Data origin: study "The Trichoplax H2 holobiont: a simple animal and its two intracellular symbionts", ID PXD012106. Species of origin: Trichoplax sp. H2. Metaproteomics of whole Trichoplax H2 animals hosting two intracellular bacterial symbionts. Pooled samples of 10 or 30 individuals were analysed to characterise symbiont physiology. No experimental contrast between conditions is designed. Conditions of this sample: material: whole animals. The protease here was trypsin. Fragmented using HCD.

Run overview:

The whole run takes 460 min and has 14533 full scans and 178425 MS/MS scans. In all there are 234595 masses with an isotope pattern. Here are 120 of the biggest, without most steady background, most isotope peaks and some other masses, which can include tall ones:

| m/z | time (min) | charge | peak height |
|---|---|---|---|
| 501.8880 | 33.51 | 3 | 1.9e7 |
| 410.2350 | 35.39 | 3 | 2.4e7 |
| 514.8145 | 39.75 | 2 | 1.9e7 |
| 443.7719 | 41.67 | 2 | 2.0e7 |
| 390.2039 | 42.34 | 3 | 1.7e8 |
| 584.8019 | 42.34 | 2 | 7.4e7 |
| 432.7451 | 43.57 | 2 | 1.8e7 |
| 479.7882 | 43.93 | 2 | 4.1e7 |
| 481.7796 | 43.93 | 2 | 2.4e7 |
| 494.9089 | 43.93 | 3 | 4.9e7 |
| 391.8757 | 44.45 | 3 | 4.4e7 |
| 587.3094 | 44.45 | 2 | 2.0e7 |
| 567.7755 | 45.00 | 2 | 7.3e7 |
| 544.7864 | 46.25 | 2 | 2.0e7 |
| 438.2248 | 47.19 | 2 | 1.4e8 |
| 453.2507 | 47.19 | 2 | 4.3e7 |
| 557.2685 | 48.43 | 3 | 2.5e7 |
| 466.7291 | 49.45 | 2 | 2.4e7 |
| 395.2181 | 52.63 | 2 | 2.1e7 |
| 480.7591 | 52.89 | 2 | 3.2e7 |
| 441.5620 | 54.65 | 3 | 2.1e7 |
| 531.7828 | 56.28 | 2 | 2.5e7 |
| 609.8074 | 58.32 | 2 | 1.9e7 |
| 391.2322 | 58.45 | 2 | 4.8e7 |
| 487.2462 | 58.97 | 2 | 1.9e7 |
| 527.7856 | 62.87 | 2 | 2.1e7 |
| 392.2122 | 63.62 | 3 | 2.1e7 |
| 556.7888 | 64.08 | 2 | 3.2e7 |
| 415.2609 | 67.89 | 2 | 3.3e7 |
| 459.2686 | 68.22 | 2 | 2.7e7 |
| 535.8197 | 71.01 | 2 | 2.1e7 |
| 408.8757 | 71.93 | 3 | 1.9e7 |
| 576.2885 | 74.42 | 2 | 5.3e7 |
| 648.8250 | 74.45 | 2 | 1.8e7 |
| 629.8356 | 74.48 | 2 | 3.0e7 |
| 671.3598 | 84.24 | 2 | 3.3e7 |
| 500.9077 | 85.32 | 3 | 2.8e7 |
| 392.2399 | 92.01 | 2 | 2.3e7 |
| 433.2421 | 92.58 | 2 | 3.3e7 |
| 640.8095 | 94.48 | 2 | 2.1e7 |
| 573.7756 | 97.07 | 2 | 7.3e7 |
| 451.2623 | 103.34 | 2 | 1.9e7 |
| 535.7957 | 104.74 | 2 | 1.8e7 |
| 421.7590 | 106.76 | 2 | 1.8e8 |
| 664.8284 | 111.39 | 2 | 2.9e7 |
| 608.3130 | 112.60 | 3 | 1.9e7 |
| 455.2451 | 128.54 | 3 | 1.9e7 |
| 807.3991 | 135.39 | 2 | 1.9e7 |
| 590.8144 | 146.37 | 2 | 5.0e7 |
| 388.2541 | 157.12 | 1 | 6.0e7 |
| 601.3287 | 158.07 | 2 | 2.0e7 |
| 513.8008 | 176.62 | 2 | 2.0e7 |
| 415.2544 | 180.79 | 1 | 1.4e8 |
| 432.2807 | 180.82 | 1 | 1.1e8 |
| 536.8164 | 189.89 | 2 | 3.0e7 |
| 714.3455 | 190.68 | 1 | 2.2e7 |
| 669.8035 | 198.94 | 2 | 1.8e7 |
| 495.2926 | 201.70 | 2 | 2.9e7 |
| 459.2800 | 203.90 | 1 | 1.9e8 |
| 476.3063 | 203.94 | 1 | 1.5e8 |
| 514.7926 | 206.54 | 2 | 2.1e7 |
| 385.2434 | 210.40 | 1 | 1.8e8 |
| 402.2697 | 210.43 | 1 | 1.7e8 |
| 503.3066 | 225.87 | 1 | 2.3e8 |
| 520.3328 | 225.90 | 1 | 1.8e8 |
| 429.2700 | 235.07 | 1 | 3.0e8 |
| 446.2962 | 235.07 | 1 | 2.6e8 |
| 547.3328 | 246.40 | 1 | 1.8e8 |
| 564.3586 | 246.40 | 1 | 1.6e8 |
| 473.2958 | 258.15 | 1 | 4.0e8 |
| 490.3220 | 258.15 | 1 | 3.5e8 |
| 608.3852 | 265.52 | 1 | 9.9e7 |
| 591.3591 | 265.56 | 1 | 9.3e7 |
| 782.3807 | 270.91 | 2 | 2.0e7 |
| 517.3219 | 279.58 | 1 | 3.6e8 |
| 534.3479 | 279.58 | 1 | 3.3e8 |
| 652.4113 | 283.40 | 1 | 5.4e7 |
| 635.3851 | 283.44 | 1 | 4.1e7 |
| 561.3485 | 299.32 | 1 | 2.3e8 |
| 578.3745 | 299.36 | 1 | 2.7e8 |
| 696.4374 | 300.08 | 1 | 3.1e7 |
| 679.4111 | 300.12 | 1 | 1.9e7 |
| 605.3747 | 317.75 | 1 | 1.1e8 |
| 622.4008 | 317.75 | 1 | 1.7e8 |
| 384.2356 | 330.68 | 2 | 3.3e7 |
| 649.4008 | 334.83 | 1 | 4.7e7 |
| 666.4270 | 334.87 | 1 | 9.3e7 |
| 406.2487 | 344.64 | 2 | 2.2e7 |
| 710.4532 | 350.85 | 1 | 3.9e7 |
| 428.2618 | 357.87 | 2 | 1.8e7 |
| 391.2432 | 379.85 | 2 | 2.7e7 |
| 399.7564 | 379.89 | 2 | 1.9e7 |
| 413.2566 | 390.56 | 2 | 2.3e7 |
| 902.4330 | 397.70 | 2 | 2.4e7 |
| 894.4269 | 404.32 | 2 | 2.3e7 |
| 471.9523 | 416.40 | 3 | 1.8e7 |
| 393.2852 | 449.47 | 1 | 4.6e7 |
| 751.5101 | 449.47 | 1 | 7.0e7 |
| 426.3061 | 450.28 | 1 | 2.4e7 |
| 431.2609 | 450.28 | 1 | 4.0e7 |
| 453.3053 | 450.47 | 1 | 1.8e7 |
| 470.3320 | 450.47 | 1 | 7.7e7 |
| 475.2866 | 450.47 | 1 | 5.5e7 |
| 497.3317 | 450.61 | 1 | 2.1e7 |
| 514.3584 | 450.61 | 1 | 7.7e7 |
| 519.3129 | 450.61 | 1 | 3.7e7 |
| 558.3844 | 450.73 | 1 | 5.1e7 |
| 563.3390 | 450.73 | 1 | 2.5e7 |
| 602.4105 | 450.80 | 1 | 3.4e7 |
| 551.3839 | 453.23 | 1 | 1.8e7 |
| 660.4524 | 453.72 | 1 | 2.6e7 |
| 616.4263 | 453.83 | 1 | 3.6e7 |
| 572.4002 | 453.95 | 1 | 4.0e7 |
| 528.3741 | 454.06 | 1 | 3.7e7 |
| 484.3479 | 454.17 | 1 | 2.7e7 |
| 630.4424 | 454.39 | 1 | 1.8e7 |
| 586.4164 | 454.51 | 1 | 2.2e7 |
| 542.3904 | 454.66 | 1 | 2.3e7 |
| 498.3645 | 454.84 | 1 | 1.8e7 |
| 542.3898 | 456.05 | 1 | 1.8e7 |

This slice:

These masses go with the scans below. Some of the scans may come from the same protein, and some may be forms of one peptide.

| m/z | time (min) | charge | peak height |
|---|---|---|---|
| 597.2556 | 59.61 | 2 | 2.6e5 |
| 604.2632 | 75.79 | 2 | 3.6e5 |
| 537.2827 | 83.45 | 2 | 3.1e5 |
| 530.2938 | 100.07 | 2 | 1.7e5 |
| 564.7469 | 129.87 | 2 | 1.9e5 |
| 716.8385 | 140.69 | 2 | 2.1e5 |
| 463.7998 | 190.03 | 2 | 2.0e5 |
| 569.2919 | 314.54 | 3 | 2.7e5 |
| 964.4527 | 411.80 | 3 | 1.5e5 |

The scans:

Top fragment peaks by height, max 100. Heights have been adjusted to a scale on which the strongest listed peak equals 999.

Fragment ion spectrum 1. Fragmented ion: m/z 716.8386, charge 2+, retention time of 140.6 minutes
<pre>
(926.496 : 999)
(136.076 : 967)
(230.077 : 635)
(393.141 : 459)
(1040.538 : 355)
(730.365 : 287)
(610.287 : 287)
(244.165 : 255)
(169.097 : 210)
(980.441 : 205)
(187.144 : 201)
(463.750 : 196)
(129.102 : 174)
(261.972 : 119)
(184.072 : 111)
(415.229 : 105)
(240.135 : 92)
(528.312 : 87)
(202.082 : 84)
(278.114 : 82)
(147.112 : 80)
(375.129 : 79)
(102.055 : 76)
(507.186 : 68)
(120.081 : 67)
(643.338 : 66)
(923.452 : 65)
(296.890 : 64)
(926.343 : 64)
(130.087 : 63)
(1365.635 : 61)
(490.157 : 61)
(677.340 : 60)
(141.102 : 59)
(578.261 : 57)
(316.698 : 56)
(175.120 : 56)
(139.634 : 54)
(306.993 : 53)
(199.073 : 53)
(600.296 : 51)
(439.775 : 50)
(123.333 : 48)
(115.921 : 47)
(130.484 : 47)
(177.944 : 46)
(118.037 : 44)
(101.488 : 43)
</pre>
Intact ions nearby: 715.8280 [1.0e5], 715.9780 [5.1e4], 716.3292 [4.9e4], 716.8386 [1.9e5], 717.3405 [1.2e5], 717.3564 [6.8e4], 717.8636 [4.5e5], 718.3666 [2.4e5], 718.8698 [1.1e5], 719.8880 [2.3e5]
Rank 1: NDYNPVSDIGNPK (confident, 99%)
Protein: Exportin-2 (TRIADDRAFT_29181, B3S4T6, Trichoplax adhaerens)
Peak identities: {"129.102": "y_1-H2O", "130.087": "y_1-NH3", "136.076": "imm Y", "147.112": "y_1", "202.082": "a_2", "230.077": "b_2", "244.165": "y_2", "278.114": "internal YN", "375.129": "b_3-H2O", "393.141": "b_3", "415.229": "y_4", "463.750": "y_9++", "490.157": "b_4-NH3", "507.186": "b_4", "528.312": "y_5", "643.338": "y_6", "730.365": "y_7", "926.496": "y_9", "1040.538": "y_10"}

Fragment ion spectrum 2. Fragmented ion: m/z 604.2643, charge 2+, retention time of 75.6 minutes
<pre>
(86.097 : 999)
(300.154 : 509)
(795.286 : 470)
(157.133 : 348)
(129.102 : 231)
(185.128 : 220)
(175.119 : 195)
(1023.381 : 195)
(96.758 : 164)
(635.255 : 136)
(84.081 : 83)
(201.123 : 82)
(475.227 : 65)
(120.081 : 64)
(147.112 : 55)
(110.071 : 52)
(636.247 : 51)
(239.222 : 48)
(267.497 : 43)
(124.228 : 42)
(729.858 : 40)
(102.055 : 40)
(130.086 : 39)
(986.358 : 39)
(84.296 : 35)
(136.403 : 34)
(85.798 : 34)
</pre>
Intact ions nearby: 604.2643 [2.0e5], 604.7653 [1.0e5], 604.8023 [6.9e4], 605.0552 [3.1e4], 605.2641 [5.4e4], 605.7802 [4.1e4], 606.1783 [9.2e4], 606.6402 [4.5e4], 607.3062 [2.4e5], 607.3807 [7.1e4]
Rank 1: IADIC(+57.02)C(+57.02)GAGDR (confident, 99%)
Protein: Methyltransferase domain-containing protein (TRIADDRAFT_62794, B3SEW6, Trichoplax adhaerens)
Peak identities: {"86.097": "imm L/I", "157.133": "a_2", "175.119": "y_1", "185.128": "b_2", "300.154": "b_3", "475.227": "y_5", "635.255": "y_6", "795.286": "y_7"}

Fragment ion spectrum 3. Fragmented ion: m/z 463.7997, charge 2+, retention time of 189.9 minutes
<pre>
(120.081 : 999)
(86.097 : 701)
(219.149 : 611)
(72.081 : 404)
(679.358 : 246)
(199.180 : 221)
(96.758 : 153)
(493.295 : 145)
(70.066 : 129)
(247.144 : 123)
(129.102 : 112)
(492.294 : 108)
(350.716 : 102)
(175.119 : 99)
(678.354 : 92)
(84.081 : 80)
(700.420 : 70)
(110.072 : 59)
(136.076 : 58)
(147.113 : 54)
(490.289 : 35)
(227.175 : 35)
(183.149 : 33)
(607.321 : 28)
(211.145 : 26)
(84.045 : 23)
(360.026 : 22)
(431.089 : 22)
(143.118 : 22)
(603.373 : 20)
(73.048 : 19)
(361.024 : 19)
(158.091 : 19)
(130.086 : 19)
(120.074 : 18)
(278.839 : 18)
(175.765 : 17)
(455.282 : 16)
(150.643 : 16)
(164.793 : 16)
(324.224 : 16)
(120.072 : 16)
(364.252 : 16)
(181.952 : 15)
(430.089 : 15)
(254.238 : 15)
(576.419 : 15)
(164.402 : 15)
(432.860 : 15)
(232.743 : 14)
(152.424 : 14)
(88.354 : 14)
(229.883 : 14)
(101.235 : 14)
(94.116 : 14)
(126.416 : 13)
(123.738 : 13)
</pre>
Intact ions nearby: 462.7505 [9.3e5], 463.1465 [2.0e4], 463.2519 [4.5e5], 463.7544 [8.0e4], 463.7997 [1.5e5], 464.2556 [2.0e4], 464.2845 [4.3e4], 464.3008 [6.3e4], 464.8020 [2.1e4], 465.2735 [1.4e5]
Rank 1: ILPLLTEK (probable, 90%)
Protein: Exportin-2 (TRIADDRAFT_29181, B3S4T6, Trichoplax adhaerens)
Peak identities: {"70.066": "imm P", "84.045": "imm E-H2O", "84.081": "imm K-NH3", "86.097": "imm L/I", "129.102": "y_1-H2O", "130.086": "y_1-NH3", "147.113": "y_1", "199.180": "a_2", "227.175": "b_2", "324.224": "b_3", "350.716": "y_6++", "455.282": "prec-NH3++", "490.289": "y_4", "603.373": "y_5", "700.420": "y_6"}

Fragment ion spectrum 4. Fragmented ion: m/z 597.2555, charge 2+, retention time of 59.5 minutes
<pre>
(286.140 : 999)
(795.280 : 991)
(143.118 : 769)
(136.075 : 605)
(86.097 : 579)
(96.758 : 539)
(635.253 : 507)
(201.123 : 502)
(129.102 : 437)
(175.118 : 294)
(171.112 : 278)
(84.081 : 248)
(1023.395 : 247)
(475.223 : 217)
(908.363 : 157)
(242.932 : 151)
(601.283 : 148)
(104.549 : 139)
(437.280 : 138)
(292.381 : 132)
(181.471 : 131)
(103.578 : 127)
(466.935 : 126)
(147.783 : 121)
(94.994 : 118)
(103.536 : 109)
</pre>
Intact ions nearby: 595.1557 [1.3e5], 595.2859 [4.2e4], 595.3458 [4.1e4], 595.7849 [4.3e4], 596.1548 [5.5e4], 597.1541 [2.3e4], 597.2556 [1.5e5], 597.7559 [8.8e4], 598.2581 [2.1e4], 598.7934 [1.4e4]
Rank 1: VADIC(+57.02)C(+57.02)GAGDR (confident, 99%)
Protein: a variant or close relative of Methyltransferase domain-containing protein (TRIADDRAFT_62794, B3SEW6, Trichoplax adhaerens)
Peak identities: {"86.097": "imm L/I", "143.118": "a_2", "171.112": "b_2", "175.118": "y_1", "286.140": "b_3", "475.223": "y_5", "635.253": "y_6", "795.280": "y_7", "908.363": "y_8", "1023.395": "y_9"}

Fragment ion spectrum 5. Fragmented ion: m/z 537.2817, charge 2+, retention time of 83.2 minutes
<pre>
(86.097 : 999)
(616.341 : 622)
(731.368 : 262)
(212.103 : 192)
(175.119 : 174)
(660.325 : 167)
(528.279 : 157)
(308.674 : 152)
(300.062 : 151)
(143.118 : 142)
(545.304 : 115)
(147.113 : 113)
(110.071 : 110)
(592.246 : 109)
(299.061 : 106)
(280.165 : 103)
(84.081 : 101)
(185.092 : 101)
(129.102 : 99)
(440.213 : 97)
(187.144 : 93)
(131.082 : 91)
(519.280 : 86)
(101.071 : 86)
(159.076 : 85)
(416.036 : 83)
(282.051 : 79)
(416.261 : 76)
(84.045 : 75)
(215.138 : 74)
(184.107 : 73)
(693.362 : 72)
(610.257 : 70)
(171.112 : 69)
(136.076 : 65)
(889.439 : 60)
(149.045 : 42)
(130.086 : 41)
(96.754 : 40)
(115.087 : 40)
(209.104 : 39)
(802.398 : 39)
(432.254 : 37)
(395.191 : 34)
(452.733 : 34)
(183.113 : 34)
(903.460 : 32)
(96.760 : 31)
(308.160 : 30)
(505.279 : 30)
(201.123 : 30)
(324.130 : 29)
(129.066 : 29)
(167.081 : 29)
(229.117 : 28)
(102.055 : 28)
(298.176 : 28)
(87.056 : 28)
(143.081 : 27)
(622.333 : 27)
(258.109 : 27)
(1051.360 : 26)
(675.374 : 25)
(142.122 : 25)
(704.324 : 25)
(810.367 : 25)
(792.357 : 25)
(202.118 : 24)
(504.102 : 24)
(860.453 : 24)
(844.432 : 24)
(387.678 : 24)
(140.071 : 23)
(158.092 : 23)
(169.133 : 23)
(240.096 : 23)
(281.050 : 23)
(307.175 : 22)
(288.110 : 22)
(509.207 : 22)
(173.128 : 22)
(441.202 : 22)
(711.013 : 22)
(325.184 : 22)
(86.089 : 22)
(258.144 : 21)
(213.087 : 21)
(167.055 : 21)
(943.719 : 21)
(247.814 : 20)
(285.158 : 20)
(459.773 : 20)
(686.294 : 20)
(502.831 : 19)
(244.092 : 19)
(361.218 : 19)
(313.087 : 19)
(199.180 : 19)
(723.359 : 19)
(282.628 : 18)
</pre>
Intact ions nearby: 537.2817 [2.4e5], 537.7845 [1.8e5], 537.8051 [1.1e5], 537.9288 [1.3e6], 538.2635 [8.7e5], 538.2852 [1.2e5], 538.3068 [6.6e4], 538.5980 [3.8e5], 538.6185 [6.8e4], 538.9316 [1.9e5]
Rank 1: QTLDPSASVR (confident, 99%)
Protein: Exportin-2 (TRIADDRAFT_29181, B3S4T6, Trichoplax adhaerens)
Peak identities: {"84.045": "imm Q-NH3", "86.097": "imm L/I", "101.071": "a_1", "131.082": "internal SA-CO", "158.092": "y_1-NH3", "159.076": "internal SA", "167.081": "internal PS-H2O", "175.119": "y_1", "185.092": "internal PS", "187.144": "internal TL-CO", "201.123": "internal LD-CO", "202.118": "a_2", "212.103": "b_2-H2O", "213.087": "b_2-NH3", "215.138": "internal TL", "229.117": "internal LD", "258.144": "internal ASV", "308.674": "y_6++", "325.184": "b_3-H2O", "361.218": "y_3", "432.254": "y_4", "440.213": "b_4-H2O", "441.202": "b_4-NH3", "528.279": "prec-H2O++", "616.341": "y_6", "731.368": "y_7"}
Apparently also in the isolation window: AHDQGTLSAADEQLR/3 at m/z 537.93, with b_2 209.104, b_3 324.130, y_3 416.261, b_5 509.207, y_4 545.304, b_6 610.257, y_8 889.439

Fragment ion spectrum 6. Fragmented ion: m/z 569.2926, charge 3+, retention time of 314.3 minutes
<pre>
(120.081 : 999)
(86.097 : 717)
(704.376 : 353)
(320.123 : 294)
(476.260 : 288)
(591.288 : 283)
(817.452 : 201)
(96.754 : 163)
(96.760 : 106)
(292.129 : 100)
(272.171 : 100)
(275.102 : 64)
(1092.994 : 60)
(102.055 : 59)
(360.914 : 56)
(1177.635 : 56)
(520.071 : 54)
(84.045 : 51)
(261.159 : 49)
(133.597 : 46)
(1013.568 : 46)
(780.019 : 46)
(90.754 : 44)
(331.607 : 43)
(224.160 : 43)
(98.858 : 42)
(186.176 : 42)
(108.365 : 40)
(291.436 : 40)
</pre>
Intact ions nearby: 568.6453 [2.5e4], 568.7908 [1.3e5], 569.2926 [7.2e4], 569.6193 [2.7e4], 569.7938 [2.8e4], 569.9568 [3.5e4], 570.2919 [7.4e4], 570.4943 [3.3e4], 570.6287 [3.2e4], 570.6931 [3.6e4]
Rank 1: TTQVPQFVVDDMIGR (possible, 55%)
Protein: RNA helicase (TRIADDRAFT_20896, B3RNC4, Trichoplax adhaerens), if the peptide is right
Peak identities: {"84.045": "imm Q-NH3", "86.097": "imm L/I", "120.081": "imm F", "476.260": "y_4", "591.288": "y_5"}

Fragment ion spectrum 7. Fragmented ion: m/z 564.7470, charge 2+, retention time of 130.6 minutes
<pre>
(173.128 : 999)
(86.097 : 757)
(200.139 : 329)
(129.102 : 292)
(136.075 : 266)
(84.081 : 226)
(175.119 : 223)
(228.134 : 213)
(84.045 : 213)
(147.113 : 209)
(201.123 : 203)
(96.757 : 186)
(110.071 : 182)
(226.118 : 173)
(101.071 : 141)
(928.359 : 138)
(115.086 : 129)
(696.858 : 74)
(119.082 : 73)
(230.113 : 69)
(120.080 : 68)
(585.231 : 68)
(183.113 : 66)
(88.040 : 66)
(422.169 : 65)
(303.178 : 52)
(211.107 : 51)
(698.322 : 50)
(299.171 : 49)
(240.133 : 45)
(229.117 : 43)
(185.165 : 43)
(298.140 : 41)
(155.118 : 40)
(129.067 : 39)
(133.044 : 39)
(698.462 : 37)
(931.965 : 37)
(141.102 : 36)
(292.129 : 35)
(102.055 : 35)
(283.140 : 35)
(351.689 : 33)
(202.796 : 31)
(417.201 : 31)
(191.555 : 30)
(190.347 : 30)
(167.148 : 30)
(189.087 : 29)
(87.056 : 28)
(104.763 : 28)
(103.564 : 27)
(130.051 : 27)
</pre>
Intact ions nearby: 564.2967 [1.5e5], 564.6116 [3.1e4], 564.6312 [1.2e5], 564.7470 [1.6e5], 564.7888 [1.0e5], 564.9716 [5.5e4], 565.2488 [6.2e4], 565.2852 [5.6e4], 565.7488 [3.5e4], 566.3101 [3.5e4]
Rank 1: SLDDLYC(+57.02)DK (confident, 99%)
Protein: Methyltransferase domain-containing protein (TRIADDRAFT_62794, B3SEW6, Trichoplax adhaerens)
Peak identities: {"84.081": "imm K-NH3", "86.097": "imm L/I", "88.040": "imm D", "129.102": "y_1-H2O", "133.044": "imm C(cam)", "136.075": "imm Y", "147.113": "y_1", "173.128": "a_2", "183.113": "b_2-H2O", "201.123": "b_2", "229.117": "internal LD", "298.140": "b_3-H2O", "422.169": "y_3", "585.231": "y_4", "698.322": "y_5", "928.359": "y_7"}

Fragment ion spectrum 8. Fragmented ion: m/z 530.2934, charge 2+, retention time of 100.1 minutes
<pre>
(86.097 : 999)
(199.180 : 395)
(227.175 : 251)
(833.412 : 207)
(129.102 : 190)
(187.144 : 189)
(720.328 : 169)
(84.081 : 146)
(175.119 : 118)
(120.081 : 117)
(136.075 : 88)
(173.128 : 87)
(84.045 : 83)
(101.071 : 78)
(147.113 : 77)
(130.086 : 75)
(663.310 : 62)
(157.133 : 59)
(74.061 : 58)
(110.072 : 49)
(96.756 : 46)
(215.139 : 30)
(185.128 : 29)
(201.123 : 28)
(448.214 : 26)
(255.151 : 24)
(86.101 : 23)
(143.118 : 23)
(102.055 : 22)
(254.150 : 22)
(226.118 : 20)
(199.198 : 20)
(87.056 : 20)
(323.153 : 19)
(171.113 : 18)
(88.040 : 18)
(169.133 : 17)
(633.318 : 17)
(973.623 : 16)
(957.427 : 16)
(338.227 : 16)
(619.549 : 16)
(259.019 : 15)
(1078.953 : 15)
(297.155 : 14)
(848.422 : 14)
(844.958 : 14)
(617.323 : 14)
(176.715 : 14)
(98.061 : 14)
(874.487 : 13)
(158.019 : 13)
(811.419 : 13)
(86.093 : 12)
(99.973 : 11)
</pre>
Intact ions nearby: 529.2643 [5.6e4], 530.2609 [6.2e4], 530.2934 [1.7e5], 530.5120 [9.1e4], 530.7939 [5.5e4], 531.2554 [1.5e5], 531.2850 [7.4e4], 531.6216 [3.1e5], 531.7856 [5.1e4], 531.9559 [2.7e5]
Rank 1: LLLGSQTGDR (confident, 98%)
Protein: Methyltransferase domain-containing protein (TRIADDRAFT_62794, B3SEW6, Trichoplax adhaerens)
Peak identities: {"74.061": "imm T", "84.045": "imm Q-NH3", "86.097": "imm L/I", "88.040": "imm D", "101.071": "imm Q", "143.118": "internal LG-CO", "171.113": "internal LG", "175.119": "y_1", "199.180": "a_2", "227.175": "b_2", "323.153": "y_6-H2O++", "448.214": "y_4", "663.310": "y_6", "720.328": "y_7", "833.412": "y_8"}

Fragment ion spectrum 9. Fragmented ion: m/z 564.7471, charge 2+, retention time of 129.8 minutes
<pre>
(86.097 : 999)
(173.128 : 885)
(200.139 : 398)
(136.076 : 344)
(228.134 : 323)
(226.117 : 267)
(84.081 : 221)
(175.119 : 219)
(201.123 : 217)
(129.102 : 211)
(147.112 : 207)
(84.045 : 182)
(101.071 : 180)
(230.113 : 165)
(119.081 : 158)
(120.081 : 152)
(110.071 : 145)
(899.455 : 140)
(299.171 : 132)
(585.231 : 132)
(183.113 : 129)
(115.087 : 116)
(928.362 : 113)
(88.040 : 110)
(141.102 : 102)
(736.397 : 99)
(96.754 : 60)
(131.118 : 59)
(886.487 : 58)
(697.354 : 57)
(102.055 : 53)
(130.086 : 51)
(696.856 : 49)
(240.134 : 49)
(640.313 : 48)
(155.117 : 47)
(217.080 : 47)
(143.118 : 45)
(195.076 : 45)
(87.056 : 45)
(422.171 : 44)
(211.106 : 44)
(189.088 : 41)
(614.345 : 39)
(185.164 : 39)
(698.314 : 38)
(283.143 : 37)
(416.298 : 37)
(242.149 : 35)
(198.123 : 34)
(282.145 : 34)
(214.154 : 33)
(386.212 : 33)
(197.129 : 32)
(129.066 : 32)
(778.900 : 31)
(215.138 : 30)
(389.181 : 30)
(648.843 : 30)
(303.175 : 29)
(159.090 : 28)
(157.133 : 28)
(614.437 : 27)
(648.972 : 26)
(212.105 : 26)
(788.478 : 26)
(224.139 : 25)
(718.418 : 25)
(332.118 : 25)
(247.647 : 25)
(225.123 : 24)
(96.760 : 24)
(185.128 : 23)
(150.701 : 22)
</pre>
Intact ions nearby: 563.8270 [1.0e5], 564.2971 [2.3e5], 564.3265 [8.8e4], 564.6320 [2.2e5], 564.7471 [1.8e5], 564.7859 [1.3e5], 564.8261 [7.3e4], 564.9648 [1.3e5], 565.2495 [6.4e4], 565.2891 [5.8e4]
Same precursor as scan 7. The peaks in common include that scan's b_2, y_1, y_3, y_4, y_5 and y_7.
Rank 1: SLDDLYC(+57.02)DK (confident, 99%)
Protein: Methyltransferase domain-containing protein (TRIADDRAFT_62794, B3SEW6, Trichoplax adhaerens)
Peak identities: {"84.081": "imm K-NH3", "86.097": "imm L/I", "88.040": "imm D", "129.102": "y_1-H2O", "130.086": "y_1-NH3", "136.076": "imm Y", "147.112": "y_1", "173.128": "a_2", "183.113": "b_2-H2O", "201.123": "b_2", "422.171": "y_3", "585.231": "y_4", "698.314": "y_5", "928.362": "y_7"}

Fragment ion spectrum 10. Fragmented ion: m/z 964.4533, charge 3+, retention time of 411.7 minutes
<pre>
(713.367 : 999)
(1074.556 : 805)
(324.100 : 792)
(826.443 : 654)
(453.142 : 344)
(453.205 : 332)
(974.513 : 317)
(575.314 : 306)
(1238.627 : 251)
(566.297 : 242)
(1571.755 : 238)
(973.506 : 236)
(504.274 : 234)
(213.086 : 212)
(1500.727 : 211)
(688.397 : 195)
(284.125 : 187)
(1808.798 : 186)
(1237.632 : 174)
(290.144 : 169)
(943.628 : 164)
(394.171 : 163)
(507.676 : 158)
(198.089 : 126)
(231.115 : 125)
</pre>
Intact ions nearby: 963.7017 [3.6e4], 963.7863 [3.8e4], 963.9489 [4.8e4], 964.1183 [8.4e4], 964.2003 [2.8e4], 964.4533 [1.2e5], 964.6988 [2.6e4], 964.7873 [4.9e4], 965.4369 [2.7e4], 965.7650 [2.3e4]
Rank 1: YC(+57.02)ELDNKPDALADFYTFLFIYDR with an M+2 precursor (probable, 85%)
Protein: Methyltransferase domain-containing protein (TRIADDRAFT_62794, B3SEW6, Trichoplax adhaerens)
Peak identities: {"213.086": "internal PD", "284.125": "internal PDA", "290.144": "y_2", "324.100": "b_2", "453.142": "b_3", "453.205": "y_3", "566.297": "y_4", "713.367": "y_5", "826.443": "y_6", "973.506": "y_7", "974.513": "y_7 iso1", "1074.556": "y_8", "1237.632": "y_9", "1238.627": "y_9 iso1"}

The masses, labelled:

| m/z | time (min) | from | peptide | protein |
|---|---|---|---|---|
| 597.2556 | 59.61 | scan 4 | VADIC(+57.02)C(+57.02)GAGDR | a variant or close relative of Methyltransferase domain-containing protein (B3SEW6) |
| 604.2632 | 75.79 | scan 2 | IADIC(+57.02)C(+57.02)GAGDR | Methyltransferase domain-containing protein (B3SEW6) |
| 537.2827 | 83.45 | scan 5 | QTLDPSASVR | Exportin-2 (B3S4T6) |
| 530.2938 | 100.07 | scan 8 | LLLGSQTGDR | Methyltransferase domain-containing protein (B3SEW6) |
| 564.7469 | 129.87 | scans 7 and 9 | SLDDLYC(+57.02)DK | Methyltransferase domain-containing protein (B3SEW6) |
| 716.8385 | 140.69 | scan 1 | NDYNPVSDIGNPK | Exportin-2 (B3S4T6) |
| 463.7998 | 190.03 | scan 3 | ILPLLTEK | Exportin-2 (B3S4T6) |
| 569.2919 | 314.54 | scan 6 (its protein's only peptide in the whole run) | TTQVPQFVVDDMIGR (uncertain) | RNA helicase (B3RNC4), if the peptide is right (rests on one peptide) |
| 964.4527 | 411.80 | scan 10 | YC(+57.02)ELDNKPDALADFYTFLFIYDR with an M+2 precursor | Methyltransferase domain-containing protein (B3SEW6) |

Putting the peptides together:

- Scans 1, 3 and 5: 3 peptides of Exportin-2 (TRIADDRAFT_29181, B3S4T6, Trichoplax adhaerens). These scans cover residues 17-26, 479-486 and 798-810 of its 855 residues.
- Scans 2, 4, 7, 8, 9 and 10: 5 peptides of Methyltransferase domain-containing protein (TRIADDRAFT_62794, B3SEW6, Trichoplax adhaerens) or of its close relatives.